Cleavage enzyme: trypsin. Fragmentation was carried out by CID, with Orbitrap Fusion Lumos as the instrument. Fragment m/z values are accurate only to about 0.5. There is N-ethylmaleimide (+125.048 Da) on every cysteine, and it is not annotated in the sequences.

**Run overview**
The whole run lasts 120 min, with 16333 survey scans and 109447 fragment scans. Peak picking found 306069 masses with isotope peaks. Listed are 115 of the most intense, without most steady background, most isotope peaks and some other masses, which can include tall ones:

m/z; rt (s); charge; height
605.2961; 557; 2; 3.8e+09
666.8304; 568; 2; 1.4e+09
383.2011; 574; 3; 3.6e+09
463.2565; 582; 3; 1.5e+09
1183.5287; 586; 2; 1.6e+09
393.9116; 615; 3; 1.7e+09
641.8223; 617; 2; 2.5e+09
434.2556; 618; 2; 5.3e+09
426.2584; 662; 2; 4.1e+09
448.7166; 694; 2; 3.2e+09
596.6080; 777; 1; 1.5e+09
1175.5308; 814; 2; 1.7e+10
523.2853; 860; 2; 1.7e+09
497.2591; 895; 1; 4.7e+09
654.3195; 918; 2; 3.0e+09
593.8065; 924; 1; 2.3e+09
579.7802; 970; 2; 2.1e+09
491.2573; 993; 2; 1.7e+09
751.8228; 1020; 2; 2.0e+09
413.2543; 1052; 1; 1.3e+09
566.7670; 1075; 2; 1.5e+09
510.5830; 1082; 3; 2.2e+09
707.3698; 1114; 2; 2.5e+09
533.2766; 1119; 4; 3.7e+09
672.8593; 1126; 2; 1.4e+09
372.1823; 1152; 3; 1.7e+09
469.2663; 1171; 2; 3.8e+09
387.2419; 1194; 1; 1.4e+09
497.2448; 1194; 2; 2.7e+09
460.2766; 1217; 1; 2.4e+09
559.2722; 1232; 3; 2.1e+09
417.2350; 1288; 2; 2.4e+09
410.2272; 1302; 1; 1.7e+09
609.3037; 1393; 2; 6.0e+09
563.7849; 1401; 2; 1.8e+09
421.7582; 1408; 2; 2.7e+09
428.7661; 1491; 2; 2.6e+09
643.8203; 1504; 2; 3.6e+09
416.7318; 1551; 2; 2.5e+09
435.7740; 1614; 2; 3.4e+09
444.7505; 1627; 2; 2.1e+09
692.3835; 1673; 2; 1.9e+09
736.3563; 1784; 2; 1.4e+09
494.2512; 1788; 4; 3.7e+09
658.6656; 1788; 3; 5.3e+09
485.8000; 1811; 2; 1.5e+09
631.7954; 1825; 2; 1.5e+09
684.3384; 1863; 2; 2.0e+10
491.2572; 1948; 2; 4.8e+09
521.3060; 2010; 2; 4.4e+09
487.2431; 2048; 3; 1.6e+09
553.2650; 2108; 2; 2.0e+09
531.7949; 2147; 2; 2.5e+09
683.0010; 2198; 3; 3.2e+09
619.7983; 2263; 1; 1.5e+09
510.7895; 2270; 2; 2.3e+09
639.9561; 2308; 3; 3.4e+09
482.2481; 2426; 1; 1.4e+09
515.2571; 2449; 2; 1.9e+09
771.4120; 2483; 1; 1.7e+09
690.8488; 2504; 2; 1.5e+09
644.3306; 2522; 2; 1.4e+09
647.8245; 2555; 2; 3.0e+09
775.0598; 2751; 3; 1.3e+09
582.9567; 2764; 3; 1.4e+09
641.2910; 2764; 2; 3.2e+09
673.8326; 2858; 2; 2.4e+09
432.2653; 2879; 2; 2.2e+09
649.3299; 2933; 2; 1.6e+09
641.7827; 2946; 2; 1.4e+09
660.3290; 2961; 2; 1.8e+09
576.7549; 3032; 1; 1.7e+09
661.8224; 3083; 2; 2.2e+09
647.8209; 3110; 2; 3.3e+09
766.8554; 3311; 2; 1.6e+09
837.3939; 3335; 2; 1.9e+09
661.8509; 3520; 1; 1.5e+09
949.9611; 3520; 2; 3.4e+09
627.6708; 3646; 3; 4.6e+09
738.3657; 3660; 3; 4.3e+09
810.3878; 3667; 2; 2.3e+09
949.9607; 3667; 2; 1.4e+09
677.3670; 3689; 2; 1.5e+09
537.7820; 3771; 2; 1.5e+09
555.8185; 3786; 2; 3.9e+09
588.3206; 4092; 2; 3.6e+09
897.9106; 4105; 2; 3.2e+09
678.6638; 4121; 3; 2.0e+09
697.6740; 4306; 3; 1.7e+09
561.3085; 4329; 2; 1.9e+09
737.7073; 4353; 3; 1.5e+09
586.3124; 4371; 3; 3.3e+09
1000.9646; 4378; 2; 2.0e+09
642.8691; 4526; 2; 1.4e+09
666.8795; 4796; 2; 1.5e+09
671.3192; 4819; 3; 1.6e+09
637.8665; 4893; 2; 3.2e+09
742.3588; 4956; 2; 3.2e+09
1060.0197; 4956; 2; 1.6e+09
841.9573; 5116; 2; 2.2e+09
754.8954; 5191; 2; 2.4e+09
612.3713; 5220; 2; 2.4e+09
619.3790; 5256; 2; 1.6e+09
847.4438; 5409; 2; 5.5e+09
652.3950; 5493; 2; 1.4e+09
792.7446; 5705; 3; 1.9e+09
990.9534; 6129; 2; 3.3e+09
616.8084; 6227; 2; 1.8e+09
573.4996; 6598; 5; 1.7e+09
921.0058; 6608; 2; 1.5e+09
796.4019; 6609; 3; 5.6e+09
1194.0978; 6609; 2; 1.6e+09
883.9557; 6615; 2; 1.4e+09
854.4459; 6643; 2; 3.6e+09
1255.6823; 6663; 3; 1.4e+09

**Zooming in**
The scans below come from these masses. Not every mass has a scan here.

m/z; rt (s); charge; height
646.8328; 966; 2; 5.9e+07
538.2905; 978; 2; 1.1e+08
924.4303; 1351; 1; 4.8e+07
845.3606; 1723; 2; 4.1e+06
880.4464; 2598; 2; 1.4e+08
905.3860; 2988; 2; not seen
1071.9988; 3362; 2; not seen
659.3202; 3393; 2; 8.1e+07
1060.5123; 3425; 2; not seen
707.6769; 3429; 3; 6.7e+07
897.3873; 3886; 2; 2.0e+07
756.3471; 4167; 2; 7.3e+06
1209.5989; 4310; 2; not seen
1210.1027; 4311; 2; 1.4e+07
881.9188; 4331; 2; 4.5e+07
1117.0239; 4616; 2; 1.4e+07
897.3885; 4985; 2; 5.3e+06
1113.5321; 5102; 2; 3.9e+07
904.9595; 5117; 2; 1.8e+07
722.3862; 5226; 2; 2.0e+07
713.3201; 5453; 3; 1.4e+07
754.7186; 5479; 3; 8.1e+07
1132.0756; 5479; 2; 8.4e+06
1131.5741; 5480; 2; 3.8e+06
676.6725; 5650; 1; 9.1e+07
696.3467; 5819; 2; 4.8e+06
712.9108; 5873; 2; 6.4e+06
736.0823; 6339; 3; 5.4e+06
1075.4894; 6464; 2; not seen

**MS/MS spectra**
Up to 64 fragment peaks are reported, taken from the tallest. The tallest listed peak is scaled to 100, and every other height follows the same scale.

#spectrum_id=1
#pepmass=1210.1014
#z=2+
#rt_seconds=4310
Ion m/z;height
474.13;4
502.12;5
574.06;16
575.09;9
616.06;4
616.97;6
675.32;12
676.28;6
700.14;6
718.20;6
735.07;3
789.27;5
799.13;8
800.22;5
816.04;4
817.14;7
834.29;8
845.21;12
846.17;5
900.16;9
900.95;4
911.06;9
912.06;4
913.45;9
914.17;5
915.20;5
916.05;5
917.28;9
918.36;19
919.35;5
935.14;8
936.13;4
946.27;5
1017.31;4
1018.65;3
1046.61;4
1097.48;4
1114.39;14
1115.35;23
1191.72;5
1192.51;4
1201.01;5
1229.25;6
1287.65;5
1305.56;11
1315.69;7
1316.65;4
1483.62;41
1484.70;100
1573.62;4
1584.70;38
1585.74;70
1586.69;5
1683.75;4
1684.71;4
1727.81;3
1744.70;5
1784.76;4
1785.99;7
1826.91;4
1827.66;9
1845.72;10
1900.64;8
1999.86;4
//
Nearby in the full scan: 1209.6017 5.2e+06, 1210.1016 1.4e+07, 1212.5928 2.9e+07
Identified fragments: {"y6": 574.06, "y7 +T": 675.32, "y9 +GL": 845.21, "y10 +T": 946.27, "y11 +A": 1017.31, "y12 +P": 1114.39, "y16": 1484.70, "y17 +T": 1585.74, "y20 +DTV": 1900.64, "y21 +V": 1999.86, "b6": 735.07, "b7 +V": 834.29, "b8 +T": 935.14, "b12": 1305.56, "b17": 1744.70, "b18 +T": 1845.72, "y12-NH3": 1097.48, "b4-NH3": 502.12, "b5-H2O": 616.06, "b5-NH3": 616.97, "b6-NH3": 718.20, "b7-NH3": 817.14, "b8-H2O": 917.28, "b8-NH3": 918.36, "b12-H2O": 1287.65, "b17-NH3": 1727.81, "b18-H2O": 1827.66, "precursor-H2O^2+": 1201.01, "y7 13C": 676.28, "y9 13C": 846.17, "b8-NH3 13C": 919.35, "b8 13C": 936.13, "y17 13C": 1586.69}
Leading candidate: QQYVDTVTPASN[+0.9840]PATGLTPAGMAK, 75%; or QQYVDTVTPASNPATGLTPAGMAK as its M+1 isotope, 15%
Deamidation and a 13C precursor both add about 1 Da.

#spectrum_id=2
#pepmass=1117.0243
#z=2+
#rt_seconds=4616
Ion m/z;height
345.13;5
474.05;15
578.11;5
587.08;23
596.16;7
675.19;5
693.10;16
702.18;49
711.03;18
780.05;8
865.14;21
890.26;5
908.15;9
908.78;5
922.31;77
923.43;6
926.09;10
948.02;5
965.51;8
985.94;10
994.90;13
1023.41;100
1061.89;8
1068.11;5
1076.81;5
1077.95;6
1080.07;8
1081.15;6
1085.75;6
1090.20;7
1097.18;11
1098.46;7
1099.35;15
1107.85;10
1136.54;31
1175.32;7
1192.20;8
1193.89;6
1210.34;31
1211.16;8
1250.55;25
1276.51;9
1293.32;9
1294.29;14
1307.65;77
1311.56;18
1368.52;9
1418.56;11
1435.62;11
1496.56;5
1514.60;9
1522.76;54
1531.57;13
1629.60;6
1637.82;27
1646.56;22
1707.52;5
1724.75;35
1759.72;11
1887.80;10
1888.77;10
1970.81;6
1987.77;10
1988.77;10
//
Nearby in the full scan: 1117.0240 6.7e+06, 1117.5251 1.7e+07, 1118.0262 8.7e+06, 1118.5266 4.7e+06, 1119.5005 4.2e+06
Identified fragments: {"y3 +VAR": 345.13, "y4 +E": 474.05, "y5 +I": 587.08, "y6 +D": 702.18, "y7 +Y": 865.14, "y8 +G": 922.31, "y9 +T": 1023.41, "y10 +L": 1136.54, "y11 +N": 1250.55, "y12 +G": 1307.65, "y13 +Q": 1435.62, "y14 +S": 1522.76, "y15 +D": 1637.82, "y16 +S": 1724.75, "y17 +Y": 1887.80, "y18^2+ +T": 994.90, "b5": 596.16, "b6 +D": 711.03, "b8 +SQ": 926.09, "b10 +GN": 1097.18, "b11 +L": 1210.34, "b12 +T": 1311.56, "b13 +G": 1368.52, "b14 +Y": 1531.57, "b15 +D": 1646.56, "b16 +I": 1759.72, "b18 +EV": 1987.77, "y13-NH3": 1418.56, "y16-NH3": 1707.52, "y18-H2O^2+": 985.94, "b5-H2O": 578.11, "b6-H2O": 693.10, "b7-H2O": 780.05, "b8-H2O": 908.15, "b12-H2O": 1293.32, "b14-NH3": 1514.60, "b15-NH3": 1629.60, "precursor-H2O^2+": 1107.85, "y8 13C": 923.43, "b11 13C": 1211.16}
Leading candidate: PFTYSDSQGNLTGYDIEVAR, 99%

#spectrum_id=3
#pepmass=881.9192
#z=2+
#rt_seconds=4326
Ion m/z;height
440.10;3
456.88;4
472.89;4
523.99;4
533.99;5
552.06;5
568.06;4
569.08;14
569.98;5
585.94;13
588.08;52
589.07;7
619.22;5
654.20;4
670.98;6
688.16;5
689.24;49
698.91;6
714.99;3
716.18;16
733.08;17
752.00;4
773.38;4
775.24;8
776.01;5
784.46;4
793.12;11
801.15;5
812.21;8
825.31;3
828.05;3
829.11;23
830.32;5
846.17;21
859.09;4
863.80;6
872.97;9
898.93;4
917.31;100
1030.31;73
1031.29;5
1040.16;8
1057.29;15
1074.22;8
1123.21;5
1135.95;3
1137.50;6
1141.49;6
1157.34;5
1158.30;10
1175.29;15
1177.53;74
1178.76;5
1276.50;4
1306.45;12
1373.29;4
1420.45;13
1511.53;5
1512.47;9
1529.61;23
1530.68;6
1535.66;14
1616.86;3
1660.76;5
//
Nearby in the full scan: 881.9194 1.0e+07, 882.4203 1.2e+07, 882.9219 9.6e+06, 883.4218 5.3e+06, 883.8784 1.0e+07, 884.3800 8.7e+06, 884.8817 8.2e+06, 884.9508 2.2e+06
Identified fragments: {"y6": 588.08, "y7 +T": 689.24, "y8 +C": 917.31, "y9 +L": 1030.31, "y10 +F": 1177.53, "y11 +E": 1306.45, "y12 +N": 1420.45, "y13 +D": 1535.66, "y14^2+ +N": 825.31, "b4": 456.88, "b5 +E": 585.94, "b6 +F": 733.08, "b7 +L": 846.17, "b8 +C": 1074.22, "b9 +T": 1175.29, "b11 +PT": 1373.29, "b13 +GV": 1529.61, "b4-NH3": 440.10, "b5-H2O": 568.06, "b5-NH3": 569.08, "b6-H2O": 714.99, "b6-NH3": 716.18, "b7-NH3": 829.11, "b8-NH3": 1057.29, "b9-H2O": 1157.34, "b9-NH3": 1158.30, "b13-H2O": 1511.53, "b13-NH3": 1512.47, "precursor-H2O^2+": 872.97, "b5-NH3 13C": 569.98, "y9 13C": 1031.29, "b13 13C": 1530.68}
Leading candidate: LNDNEFLCTPTGVSK, 99%

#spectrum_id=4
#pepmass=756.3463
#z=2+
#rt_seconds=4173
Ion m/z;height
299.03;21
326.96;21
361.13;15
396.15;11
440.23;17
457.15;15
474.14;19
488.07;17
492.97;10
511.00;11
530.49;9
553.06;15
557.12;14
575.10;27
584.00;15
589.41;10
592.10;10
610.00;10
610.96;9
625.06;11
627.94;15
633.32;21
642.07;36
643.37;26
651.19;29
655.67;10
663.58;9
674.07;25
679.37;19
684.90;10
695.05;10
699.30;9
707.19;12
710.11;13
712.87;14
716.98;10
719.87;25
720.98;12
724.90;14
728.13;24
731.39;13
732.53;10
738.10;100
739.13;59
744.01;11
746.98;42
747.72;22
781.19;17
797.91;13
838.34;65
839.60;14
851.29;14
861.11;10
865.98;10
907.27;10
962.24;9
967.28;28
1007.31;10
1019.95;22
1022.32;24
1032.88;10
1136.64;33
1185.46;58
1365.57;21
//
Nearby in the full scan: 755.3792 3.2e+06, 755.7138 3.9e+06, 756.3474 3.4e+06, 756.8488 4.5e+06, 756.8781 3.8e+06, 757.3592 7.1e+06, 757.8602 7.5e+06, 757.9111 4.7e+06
Identified fragments: {"y3 +YFK": 457.15, "y6 +PNL": 781.19, "y7 +G": 838.34, "y8 +E": 967.28, "y10 +SM": 1185.46, "b2 +YY": 326.96, "b5 +SME": 674.07, "b11": 1365.57, "y4-NH3": 553.06, "b3-H2O": 396.15, "a2": 299.03, "precursor-H2O^2+": 746.98}
Leading candidate: YYSMEGPNLYFK, 80%

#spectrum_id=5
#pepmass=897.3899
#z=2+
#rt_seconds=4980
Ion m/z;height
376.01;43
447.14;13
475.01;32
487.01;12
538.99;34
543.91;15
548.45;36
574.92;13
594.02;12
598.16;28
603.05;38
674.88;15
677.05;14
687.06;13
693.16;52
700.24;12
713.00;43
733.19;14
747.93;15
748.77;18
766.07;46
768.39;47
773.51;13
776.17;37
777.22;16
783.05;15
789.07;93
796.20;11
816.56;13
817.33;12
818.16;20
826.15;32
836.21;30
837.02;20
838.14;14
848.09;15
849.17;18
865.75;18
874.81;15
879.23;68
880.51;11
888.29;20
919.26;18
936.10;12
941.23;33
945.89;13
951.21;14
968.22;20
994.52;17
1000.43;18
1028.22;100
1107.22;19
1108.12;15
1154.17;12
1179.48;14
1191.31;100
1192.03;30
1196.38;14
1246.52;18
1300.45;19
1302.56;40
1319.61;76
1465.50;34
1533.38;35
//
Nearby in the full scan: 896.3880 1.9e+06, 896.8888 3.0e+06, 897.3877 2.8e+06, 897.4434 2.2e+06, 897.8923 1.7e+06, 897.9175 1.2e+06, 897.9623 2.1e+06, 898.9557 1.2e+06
Identified fragments: {"y4": 598.16, "y5 +D": 713.00, "y6 +I": 826.15, "y7 +D": 941.23, "y8 +S": 1028.22, "y9 +Y": 1191.31, "y12 +DVQ": 1533.38, "b3 +PYD": 376.01, "b4 +V": 475.01, "b5 +Q": 603.05, "b6 +Y": 766.07, "b8 +SD": 968.22, "b10 +ID": 1196.38, "b8-NH3": 951.21, "precursor-H2O^2+": 888.29}
Leading candidate: PYDVQYSDIDYMER, 99%

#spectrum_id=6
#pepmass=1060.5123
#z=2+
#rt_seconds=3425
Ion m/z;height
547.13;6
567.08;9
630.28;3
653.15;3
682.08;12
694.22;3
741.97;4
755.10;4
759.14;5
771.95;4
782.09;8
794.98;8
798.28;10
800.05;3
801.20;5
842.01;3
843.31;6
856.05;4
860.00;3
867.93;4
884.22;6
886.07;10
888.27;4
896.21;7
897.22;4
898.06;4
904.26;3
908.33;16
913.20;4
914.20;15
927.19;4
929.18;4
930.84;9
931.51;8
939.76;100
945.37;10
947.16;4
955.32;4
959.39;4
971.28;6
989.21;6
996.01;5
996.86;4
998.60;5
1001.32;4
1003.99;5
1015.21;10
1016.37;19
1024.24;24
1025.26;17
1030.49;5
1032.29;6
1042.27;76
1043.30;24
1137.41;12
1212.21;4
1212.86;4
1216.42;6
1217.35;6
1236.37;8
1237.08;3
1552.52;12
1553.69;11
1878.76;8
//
Identified fragments: {"y5": 567.08, "y6 +D": 682.08, "y8 +LL": 908.33, "y10 +ND": 1137.41, "y11 +V": 1236.37, "y14 +SND": 1552.52, "y17 +PND": 1878.76, "y17^2+": 939.76, "y18^2+ +K": 1003.99, "b8": 884.22, "y17-H2O^2+": 930.84, "a9": 955.32, "y14 13C": 1553.69}
Leading candidate: IKPNDSNDVNDLLDAEGYK, 99%

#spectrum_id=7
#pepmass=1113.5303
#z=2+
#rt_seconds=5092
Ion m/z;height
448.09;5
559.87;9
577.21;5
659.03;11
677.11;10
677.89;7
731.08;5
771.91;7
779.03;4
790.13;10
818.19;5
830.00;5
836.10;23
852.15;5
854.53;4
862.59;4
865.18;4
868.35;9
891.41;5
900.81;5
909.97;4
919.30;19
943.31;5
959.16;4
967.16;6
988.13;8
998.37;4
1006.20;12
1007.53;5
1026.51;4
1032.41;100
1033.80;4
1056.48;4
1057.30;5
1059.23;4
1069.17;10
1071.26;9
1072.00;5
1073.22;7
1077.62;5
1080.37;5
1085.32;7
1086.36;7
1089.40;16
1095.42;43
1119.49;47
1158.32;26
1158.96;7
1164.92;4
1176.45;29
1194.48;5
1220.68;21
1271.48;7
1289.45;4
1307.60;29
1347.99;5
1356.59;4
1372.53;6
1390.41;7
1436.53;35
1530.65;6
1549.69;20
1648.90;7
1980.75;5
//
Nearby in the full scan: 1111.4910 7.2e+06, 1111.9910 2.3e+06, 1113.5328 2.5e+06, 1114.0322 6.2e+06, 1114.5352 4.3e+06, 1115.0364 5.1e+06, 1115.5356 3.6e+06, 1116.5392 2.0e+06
Identified fragments: {"y4": 448.09, "y5 +E": 577.21, "y8 +GTT": 836.10, "y10 +PV": 1032.41, "y11 +S": 1119.49, "y12 +T": 1220.68, "y13 +S": 1307.60, "y14 +E": 1436.53, "y15 +I": 1549.69, "b6": 677.11, "b7 +I": 790.13, "b8 +E": 919.30, "b9 +S": 1006.20, "b11 +TS": 1194.48, "b13 +PV": 1390.41, "b19": 1980.75, "y8-H2O": 818.19, "y13-H2O": 1289.45, "b6-H2O": 659.03, "b9-H2O": 988.13, "b10-H2O": 1089.40, "b11-H2O": 1176.45, "b13-H2O": 1372.53, "b15-H2O": 1530.65, "a8": 891.41}
Leading candidate: EGDLYVIESTSPVGTTEAMAR, 99%

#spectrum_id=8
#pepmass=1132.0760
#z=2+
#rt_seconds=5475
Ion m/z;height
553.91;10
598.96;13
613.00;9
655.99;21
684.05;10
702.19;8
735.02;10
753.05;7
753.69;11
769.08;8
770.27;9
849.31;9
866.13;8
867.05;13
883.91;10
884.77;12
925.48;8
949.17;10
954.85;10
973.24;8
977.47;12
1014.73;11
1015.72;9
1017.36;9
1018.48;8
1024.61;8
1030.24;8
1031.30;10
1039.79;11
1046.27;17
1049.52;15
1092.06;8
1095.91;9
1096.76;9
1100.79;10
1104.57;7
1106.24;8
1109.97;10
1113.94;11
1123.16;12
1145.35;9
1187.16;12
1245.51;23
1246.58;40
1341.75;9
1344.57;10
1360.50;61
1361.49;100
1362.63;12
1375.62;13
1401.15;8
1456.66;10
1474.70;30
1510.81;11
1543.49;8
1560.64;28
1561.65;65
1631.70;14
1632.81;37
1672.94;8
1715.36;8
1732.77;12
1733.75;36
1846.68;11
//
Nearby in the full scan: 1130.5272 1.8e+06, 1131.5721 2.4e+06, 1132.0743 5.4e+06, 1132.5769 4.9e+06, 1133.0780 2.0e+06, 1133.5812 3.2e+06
Identified fragments: {"y11": 1245.51, "y12 +D": 1360.50, "y14 +SI": 1560.64, "y15 +A": 1631.70, "y16 +T": 1732.77, "y16^2+": 867.05, "b7": 702.19, "b10 +SID": 1017.36, "y14-NH3": 1543.49}
Leading candidate: IATMLTASIDTNNFLTEAHAK as its M+1 isotope, 65%; or IATMLTASIDTNN[+0.9840]FLTEAHAK, 15%; or IATMLTASIDTN[+0.9840]NFLTEAHAK, 10%
Deamidation and a 13C precursor both add about 1 Da.

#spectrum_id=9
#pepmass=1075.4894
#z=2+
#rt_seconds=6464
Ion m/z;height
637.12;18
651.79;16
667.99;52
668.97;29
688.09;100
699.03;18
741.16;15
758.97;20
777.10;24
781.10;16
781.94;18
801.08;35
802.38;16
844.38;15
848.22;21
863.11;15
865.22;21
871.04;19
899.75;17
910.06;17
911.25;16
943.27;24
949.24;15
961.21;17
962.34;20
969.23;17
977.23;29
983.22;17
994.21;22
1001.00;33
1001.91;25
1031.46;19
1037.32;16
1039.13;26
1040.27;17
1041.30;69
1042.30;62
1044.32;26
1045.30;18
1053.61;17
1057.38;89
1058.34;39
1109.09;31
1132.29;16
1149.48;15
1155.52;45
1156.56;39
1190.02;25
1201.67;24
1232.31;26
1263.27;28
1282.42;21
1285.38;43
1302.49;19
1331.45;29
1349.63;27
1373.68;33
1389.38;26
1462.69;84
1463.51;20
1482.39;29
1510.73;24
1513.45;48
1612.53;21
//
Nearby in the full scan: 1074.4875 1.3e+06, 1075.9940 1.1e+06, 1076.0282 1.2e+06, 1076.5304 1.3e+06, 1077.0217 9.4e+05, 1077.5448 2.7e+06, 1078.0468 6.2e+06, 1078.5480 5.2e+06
Identified fragments: {"y5": 667.99, "y6 +I": 781.10, "y8 +PY": 1041.30, "y10 +EN[+0.9840]": 1285.38, "y12 +DL": 1513.45, "y13 +V": 1612.53, "y14^2+ +W": 899.75, "b5": 637.12, "b7 +DL": 865.22, "b8 +E": 994.21, "b9 +N[+0.9840]": 1109.09, "b12 +PYI": 1482.39, "y5 13C": 668.97}
Leading candidate: MGYWVDLEN[+0.9840]PYITYDNR, 60%

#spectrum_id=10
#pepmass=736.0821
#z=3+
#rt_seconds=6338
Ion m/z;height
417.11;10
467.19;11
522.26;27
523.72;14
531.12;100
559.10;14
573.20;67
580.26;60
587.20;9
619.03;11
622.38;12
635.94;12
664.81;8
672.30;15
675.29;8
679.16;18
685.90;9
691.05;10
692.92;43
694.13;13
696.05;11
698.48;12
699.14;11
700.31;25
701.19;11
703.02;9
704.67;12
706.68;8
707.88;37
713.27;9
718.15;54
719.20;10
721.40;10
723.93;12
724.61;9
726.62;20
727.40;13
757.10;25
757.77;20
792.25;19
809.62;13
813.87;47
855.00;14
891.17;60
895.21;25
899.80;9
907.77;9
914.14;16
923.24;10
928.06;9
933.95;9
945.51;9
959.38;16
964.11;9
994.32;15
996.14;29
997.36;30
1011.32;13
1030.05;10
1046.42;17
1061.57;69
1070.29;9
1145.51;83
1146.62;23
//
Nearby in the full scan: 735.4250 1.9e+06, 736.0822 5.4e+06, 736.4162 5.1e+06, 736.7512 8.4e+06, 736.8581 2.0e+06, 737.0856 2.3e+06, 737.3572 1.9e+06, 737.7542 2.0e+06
Identified fragments: {"y3 +QNR": 417.11, "y4 +Y": 580.26, "y6 +VI": 792.25, "y9 +PTA": 1061.57, "y9^2+": 531.12, "y15^2+": 855.00, "y18^2+ +GDL": 997.36, "b9^2+": 467.19, "b10 +I": 1046.42, "b10^2+": 523.72, "b11 +V": 1145.51, "b11^2+": 573.20, "b13^2+ +PT": 672.30, "b14^2+ +A": 707.88, "b16^2+ +VI": 813.87, "b18^2+ +YQ": 959.38, "b11 13C": 1146.62}
Leading candidate: VLGDLAINHIVPTAVIYQNR, 99%

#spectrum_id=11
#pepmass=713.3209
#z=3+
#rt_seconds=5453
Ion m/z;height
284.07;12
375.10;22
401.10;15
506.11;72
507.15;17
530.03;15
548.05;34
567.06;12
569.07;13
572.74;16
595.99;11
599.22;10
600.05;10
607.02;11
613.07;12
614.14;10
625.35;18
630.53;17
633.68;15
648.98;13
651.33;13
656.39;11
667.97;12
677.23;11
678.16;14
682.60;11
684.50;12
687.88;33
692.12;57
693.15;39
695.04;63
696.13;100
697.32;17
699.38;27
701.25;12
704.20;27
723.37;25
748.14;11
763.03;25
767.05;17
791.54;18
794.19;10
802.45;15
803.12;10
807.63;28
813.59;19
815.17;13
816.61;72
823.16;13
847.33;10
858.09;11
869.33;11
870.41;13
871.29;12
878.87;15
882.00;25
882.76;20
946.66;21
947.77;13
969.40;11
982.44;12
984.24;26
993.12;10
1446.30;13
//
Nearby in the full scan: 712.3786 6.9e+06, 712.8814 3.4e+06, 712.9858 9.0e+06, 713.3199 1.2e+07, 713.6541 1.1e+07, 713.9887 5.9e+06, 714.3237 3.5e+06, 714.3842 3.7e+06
Identified fragments: {"y3 +EAR": 375.10, "y4 +M": 506.11, "y5 +W": 692.12, "y6 +A": 763.03, "y8 +DD": 993.12, "y10^2+ +WS": 633.68, "y11^2+ +T": 684.50, "y16^2+": 984.24, "y16^3+": 656.39, "b10^2+": 572.74, "b11^2+ +D": 630.53, "b12^2+ +D": 687.88, "b13^2+ +A": 723.37, "b14^2+ +W": 816.61, "b15^2+ +M": 882.00, "b16^2+ +E": 946.66, "y4 13C": 507.15}
Leading candidate: VADISHFTWSDDAWMEAR as its M+1 isotope, 99%

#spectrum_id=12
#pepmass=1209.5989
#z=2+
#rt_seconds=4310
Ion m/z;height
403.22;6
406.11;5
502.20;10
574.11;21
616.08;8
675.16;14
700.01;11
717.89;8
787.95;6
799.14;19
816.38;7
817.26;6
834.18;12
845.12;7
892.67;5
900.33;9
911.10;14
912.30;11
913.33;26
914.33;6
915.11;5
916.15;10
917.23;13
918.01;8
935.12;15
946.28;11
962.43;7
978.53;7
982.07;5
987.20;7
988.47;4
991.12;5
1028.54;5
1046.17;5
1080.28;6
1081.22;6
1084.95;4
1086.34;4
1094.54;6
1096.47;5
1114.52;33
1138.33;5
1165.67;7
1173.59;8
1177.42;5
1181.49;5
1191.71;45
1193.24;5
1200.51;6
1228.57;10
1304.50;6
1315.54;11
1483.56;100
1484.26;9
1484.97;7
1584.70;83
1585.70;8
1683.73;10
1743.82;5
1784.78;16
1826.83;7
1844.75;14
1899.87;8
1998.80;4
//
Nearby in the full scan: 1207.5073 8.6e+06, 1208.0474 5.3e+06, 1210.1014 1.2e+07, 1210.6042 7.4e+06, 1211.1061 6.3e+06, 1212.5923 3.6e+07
Identified fragments: {"y4": 406.11, "y6 +PA": 574.11, "y7 +T": 675.16, "y9 +GL": 845.12, "y10 +T": 946.28, "y12 +PA": 1114.52, "y13 +N": 1228.57, "y14 +S": 1315.54, "y16 +PA": 1483.56, "y17 +T": 1584.70, "y18 +V": 1683.73, "y19 +T": 1784.78, "y20 +D": 1899.87, "y21 +V": 1998.80, "b7": 834.18, "b8 +T": 935.12, "b12": 1304.50, "b17": 1743.82, "b18 +T": 1844.75, "y12-H2O": 1096.47, "b3-NH3": 403.22, "b4-NH3": 502.20, "b5-H2O": 616.08, "b7-H2O": 816.38, "b8-H2O": 917.23, "b10-NH3": 1086.34, "b11-NH3": 1173.59, "b18-H2O": 1826.83, "precursor-H2O^2+": 1200.51, "y17 13C": 1585.70}
Leading candidate: QQYVDTVTPASNPATGLTPAGMAK, 99%

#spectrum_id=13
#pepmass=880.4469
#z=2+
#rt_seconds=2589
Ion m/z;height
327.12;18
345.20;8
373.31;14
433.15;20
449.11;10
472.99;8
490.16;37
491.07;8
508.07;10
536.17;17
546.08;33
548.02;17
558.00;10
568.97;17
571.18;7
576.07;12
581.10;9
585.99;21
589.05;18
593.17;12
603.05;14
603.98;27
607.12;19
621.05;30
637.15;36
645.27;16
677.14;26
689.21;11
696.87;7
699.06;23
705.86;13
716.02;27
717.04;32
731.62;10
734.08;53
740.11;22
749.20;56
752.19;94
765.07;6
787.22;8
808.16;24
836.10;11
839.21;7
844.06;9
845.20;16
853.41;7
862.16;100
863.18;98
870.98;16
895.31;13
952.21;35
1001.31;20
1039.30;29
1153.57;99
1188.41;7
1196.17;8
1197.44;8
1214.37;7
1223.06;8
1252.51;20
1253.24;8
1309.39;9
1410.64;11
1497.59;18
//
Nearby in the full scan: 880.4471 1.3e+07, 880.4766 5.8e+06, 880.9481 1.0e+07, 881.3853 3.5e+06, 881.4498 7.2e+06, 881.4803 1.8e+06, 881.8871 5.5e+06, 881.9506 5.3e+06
Identified fragments: {"y4": 433.15, "y5 +L": 546.08, "y6 +V": 645.27, "y8 +SY": 895.31, "y10 +SG": 1039.30, "y11 +N": 1153.57, "y12 +V": 1252.51, "y13^2+ +T": 677.14, "y14 +G": 1410.64, "y14^2+": 705.86, "y15 +S": 1497.59, "y15^2+": 749.20, "b5": 508.07, "b6 +V": 607.12, "b12": 1214.37, "y14-H2O^2+": 696.87, "b5-H2O": 490.16, "b6-H2O": 589.05, "b12-NH3": 1197.44, "b13-H2O": 1309.39, "b8 or y7": 808.16, "y9 or b10": 952.21, "b5-H2O 13C": 491.07}
Leading candidate: VYSGTVNSGSYVLNATK, 99%

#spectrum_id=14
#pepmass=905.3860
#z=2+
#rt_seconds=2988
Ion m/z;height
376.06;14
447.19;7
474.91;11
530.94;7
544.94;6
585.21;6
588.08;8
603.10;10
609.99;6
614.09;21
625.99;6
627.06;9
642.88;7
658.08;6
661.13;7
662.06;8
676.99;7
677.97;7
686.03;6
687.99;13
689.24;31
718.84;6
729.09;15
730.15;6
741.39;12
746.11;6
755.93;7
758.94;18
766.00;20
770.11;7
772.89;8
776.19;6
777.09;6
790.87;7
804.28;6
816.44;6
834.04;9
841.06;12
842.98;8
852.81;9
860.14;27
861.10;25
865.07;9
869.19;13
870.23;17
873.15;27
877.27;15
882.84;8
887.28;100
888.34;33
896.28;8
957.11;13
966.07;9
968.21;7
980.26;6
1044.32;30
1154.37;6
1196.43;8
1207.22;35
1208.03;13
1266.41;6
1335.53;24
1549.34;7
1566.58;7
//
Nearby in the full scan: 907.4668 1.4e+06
Relative to scan 5, this peptide measures about 15.99 Da heavier. The peaks in common include scan 5's b3, b4, b5, b6, b8 and b10. Shifted by that mass: scan 5's y4 to 614.09, y5 to 729.09, y7 to 957.11, y8 to 1044.32, y9 to 1207.22.
Identified fragments: {"y4": 614.09, "y5 +D": 729.09, "y7 +DI": 957.11, "y8 +S": 1044.32, "y9 +Y": 1207.22, "y10 +Q": 1335.53, "y12 +DV": 1549.34, "b3 +PYD": 376.06, "b4 +V": 474.91, "b5 +Q": 603.10, "b6 +Y": 766.00, "b8 +SD": 968.21, "b10 +ID": 1196.43, "b5-H2O": 585.21, "a4": 447.19, "precursor-H2O^2+": 896.28, "y5 13C": 730.15, "y9 13C": 1208.03}
Leading candidate: PYDVQYSDIDYM[+15.9949]ER, 99%

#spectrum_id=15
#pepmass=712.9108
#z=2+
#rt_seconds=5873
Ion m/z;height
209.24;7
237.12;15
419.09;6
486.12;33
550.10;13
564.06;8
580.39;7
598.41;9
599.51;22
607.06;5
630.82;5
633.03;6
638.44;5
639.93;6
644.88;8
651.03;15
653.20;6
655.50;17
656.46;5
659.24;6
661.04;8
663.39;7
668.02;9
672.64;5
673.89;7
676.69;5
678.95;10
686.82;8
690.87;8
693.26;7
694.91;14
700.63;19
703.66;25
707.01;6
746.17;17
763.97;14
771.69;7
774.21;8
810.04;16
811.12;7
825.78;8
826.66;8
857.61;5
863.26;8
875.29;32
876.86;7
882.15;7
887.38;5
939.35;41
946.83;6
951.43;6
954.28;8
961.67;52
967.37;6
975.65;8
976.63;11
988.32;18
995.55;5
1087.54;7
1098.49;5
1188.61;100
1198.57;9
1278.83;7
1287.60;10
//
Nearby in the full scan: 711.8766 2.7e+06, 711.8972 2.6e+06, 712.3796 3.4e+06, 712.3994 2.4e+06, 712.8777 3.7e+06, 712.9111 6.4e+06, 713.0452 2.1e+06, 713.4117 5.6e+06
Identified fragments: {"y4": 486.12, "y5 +L": 599.51, "y6 +F": 746.17, "y7 +E": 875.29, "y8 +L": 988.32, "y9 +V": 1087.54, "y10 +T": 1188.61, "y11 +V": 1287.60, "b2 +HV": 237.12, "b5 +TVL": 550.10, "b8 +EFL": 939.35, "b4-H2O": 419.09, "precursor-H2O^2+": 703.66}
Leading candidate: HVTVLEFLPELK, 99%

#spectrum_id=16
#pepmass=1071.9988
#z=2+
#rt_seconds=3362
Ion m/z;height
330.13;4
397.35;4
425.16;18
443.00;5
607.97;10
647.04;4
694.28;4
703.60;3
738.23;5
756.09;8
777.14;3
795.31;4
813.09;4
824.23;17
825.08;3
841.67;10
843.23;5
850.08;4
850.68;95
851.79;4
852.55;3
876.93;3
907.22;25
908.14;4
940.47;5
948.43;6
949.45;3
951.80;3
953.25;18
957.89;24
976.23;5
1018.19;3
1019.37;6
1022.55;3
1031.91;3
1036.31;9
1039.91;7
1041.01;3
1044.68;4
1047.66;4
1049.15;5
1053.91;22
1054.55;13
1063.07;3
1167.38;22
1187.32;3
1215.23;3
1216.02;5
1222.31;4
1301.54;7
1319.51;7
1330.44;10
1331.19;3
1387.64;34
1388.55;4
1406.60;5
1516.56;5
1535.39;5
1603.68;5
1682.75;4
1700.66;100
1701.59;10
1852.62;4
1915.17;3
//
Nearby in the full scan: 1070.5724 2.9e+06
Identified fragments: {"y6": 607.97, "y8 +SE": 824.23, "y9 +E": 953.25, "y11 +LT": 1167.38, "y12 +Y": 1330.44, "y13 +G": 1387.64, "y13^2+": 694.28, "y14 +E": 1516.56, "y15 +S": 1603.68, "y16 +P": 1700.66, "y16^2+": 850.68, "y17^2+ +L": 907.22, "y18^2+ +T": 957.89, "y19^2+ +E": 1022.55, "b3 +VET": 330.13, "b4 +L": 443.00, "b9": 976.23, "b12 +LTE": 1319.51, "b13 +S": 1406.60, "b17": 1852.62, "y10-H2O": 1036.31, "y16-H2O": 1682.75, "y16-H2O^2+": 841.67, "b4-H2O": 425.16, "b7-H2O": 738.23, "b8-H2O": 795.31, "b12-H2O": 1301.54, "a9": 948.43, "precursor-H2O^2+": 1063.07, "y8 13C": 825.08, "y16 13C": 1701.59}
Leading candidate: VETLPSEGYLTESETTDGSK, 99%

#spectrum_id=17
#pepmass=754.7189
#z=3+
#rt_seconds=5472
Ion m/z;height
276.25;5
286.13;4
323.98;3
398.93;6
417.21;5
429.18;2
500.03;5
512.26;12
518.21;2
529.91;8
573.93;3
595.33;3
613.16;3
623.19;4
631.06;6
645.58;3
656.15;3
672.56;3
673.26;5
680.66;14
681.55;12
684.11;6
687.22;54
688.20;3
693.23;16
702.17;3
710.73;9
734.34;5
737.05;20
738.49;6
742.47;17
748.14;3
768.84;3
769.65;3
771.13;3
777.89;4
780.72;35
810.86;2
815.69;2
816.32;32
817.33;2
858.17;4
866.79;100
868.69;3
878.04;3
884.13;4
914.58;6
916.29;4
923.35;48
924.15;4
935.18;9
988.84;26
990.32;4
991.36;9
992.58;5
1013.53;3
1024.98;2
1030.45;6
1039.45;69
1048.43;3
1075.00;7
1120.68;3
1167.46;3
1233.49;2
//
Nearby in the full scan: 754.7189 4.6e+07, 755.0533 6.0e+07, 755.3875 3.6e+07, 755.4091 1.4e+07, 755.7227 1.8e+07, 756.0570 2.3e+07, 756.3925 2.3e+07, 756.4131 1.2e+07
Identified fragments: {"y6": 656.15, "y8 +FL": 916.29, "y11^2+ +TNN": 623.19, "y12^2+ +D": 680.66, "y13^2+ +I": 737.05, "y14^2+ +S": 780.72, "y15^2+ +A": 816.32, "y16^2+ +T": 866.79, "y17^2+ +L": 923.35, "y18^2+ +M": 988.84, "y19^2+ +T": 1039.45, "y19^3+": 693.23, "y20^2+ +A": 1075.00, "b3 +IAT": 286.13, "b6 +MLT": 631.06, "b7 +A": 702.17, "b5-H2O": 512.26, "b6-H2O": 613.16, "b7-H2O": 684.11}
Leading candidate: IATMLTASIDTNNFLTEAHAK, 99%

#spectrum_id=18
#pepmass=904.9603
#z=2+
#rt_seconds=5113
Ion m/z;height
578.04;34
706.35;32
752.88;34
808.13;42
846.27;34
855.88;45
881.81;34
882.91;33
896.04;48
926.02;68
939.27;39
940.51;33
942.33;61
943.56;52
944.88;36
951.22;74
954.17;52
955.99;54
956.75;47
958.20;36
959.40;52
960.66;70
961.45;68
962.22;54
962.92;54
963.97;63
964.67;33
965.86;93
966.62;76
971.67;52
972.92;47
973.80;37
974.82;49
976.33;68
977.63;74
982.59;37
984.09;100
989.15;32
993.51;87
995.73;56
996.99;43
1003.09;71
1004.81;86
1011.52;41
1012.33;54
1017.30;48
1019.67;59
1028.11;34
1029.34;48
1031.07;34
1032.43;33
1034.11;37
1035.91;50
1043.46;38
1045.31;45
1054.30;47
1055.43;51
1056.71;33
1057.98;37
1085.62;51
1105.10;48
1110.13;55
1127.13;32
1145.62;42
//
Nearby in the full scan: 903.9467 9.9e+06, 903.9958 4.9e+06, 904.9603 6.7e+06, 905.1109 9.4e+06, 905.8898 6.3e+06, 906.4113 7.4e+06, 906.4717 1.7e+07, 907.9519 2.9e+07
Identified fragments: {"y6": 706.35, "y9 +SSY": 1043.46, "precursor-H2O^2+": 896.04}
Leading candidate: AGSVHSKVSSYHGSLHR, 30%

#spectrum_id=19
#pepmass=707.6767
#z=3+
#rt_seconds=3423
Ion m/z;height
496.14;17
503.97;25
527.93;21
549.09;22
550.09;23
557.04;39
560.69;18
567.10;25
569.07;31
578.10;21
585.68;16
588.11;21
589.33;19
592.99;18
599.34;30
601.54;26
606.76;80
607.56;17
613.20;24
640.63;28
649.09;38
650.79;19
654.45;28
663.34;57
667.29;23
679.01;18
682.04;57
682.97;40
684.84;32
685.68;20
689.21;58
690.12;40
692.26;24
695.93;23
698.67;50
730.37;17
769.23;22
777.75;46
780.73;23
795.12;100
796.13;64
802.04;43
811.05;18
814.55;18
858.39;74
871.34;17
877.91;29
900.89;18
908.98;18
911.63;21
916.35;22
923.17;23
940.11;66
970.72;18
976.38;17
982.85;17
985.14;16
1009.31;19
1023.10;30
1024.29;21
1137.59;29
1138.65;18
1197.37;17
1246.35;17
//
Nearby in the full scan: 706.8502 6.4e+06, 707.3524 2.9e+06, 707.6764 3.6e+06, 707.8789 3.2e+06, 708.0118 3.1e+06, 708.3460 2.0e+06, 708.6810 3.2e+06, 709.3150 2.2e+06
Identified fragments: {"y4": 496.14, "y5 +A": 567.10, "y6 +D": 682.04, "y7 +L": 795.12, "y9 +DL": 1023.10, "y10^2+ +N": 569.07, "y17^2+": 940.11, "b7": 769.23, "b11^2+": 606.76, "b12^2+ +L": 663.34, "b14^2+ +LD": 777.75, "b10^2+ or y5-H2O": 549.09, "b5-H2O or y5-NH3": 550.09, "y7 13C": 796.13, "y9 13C": 1024.29}
Leading candidate: IKPNDSNDVNDLLDAEGYK as its M+1 isotope, 99%

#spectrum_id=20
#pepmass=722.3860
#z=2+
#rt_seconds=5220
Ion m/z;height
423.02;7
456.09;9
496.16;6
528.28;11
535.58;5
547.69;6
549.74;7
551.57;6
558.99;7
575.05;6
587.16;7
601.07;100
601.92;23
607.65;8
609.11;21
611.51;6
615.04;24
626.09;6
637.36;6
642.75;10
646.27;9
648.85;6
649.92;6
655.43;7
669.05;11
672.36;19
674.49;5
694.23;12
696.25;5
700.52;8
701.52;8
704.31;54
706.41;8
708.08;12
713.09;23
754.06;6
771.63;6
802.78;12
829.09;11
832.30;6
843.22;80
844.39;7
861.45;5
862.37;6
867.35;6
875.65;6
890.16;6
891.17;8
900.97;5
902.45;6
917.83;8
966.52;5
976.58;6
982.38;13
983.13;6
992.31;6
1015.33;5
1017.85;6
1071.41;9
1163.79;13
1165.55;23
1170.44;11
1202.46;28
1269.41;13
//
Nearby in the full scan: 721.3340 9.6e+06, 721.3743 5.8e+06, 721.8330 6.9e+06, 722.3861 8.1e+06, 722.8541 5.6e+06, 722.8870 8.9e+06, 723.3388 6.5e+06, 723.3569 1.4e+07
Identified fragments: none made
Leading candidate: unidentified

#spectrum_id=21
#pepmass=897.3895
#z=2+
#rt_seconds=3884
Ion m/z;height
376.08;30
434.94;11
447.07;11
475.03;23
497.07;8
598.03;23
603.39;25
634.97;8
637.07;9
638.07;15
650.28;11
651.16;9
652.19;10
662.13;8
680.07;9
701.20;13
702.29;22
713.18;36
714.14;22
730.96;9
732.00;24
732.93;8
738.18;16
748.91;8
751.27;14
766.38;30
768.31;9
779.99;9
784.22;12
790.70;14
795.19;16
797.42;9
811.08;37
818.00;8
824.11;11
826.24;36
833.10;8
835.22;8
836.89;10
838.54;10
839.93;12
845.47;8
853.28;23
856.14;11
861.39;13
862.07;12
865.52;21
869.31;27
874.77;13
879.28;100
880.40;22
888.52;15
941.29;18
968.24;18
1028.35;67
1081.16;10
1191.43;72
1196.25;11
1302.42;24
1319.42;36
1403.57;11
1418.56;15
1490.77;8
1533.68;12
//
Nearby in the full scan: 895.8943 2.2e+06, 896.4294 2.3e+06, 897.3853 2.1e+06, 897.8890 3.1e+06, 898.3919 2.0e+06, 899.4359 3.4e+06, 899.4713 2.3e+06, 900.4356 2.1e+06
The same precursor as scan 5, but 18 min earlier. Shared peaks include scan 5's b8, y4, y5, y6, y7, y8, y9 and y12.
Identified fragments: {"y4": 598.03, "y5 +D": 713.18, "y6 +I": 826.24, "y7 +D": 941.29, "y8 +S": 1028.35, "y9 +Y": 1191.43, "y10 +Q": 1319.42, "y11 +V": 1418.56, "y12 +D": 1533.68, "b3 +PYD": 376.08, "b4 +V": 475.03, "b6 +QY": 766.38, "b7 +S": 853.28, "b8 +D": 968.24, "y10-NH3": 1302.42, "b7-H2O": 835.22, "a4": 447.07, "a6": 738.18, "precursor-H2O^2+": 888.52}
Leading candidate: PYDVQYSDIDYMER, 99%

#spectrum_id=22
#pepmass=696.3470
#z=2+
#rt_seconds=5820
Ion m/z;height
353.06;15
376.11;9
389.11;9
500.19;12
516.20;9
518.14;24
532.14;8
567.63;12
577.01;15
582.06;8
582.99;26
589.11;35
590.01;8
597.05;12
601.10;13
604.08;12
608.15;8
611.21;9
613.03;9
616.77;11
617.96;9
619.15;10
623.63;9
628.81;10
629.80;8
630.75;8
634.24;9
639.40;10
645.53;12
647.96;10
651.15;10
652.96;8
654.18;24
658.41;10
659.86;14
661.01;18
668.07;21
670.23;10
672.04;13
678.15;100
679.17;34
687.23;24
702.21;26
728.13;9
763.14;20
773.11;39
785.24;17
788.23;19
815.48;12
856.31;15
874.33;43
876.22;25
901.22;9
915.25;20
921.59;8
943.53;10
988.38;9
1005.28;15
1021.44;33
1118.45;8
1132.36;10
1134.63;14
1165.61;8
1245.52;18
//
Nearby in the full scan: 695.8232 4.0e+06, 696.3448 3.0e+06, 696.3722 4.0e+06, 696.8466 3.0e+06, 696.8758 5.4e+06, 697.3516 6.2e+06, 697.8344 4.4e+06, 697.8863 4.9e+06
Identified fragments: {"y4": 577.01, "y6 +DA": 763.14, "y7 +L": 876.22, "y8 +E": 1005.28, "y9 +L": 1118.45, "b10": 1132.36, "b11 +I": 1245.52, "a6": 601.10, "precursor-H2O^2+": 687.23}
Leading candidate: SGELELDAWMIK, 90%

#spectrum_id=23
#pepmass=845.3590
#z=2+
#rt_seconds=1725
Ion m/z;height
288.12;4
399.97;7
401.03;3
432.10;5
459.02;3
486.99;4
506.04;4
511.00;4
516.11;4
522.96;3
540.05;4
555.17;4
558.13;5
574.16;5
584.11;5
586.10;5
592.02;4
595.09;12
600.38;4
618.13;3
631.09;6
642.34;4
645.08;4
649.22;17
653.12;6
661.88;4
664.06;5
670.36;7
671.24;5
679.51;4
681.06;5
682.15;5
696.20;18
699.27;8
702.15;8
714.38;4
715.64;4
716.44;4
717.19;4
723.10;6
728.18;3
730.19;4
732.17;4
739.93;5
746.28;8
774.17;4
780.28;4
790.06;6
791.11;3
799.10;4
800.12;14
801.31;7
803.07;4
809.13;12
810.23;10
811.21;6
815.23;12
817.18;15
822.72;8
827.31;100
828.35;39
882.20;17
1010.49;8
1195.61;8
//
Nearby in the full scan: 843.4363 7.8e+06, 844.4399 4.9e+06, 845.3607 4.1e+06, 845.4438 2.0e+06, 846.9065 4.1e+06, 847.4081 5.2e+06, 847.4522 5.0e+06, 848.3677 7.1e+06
Identified fragments: {"y3 +EQR": 432.10, "y4 +Y": 595.09, "y5 +T": 696.20, "y6 +W": 882.20, "y7 +Q": 1010.49}
Leading candidate: EDSYGQQWTYEQR, 90%

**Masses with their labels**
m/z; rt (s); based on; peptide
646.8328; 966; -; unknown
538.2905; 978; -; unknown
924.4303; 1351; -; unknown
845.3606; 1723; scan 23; EDSYGQQWTYEQR
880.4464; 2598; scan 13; VYSGTVNSGSYVLNATK
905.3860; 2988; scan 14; PYDVQYSDIDYM[+15.9949]ER
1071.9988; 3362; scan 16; VETLPSEGYLTESETTDGSK
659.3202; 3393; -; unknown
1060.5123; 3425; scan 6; IKPNDSNDVNDLLDAEGYK
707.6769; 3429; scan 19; IKPNDSNDVNDLLDAEGYK as its M+1 isotope
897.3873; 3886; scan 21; PYDVQYSDIDYMER
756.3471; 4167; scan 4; YYSMEGPNLYFK (uncertain)
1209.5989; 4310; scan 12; QQYVDTVTPASNPATGLTPAGMAK
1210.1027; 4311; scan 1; QQYVDTVTPASN[+0.9840]PATGLTPAGMAK (uncertain)
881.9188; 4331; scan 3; LNDNEFLCTPTGVSK
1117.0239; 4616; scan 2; PFTYSDSQGNLTGYDIEVAR
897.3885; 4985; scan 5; PYDVQYSDIDYMER
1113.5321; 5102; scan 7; EGDLYVIESTSPVGTTEAMAR
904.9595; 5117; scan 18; AGSVHSKVSSYHGSLHR (only a guess)
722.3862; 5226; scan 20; unknown
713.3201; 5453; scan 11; VADISHFTWSDDAWMEAR as its M+1 isotope
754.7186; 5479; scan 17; IATMLTASIDTNNFLTEAHAK
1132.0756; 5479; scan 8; IATMLTASIDTNNFLTEAHAK as its M+1 isotope (uncertain)
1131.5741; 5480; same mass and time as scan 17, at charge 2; IATMLTASIDTNNFLTEAHAK
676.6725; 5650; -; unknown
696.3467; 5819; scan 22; SGELELDAWMIK
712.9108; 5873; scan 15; HVTVLEFLPELK
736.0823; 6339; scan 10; VLGDLAINHIVPTAVIYQNR
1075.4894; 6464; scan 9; MGYWVDLEN[+0.9840]PYITYDNR (uncertain)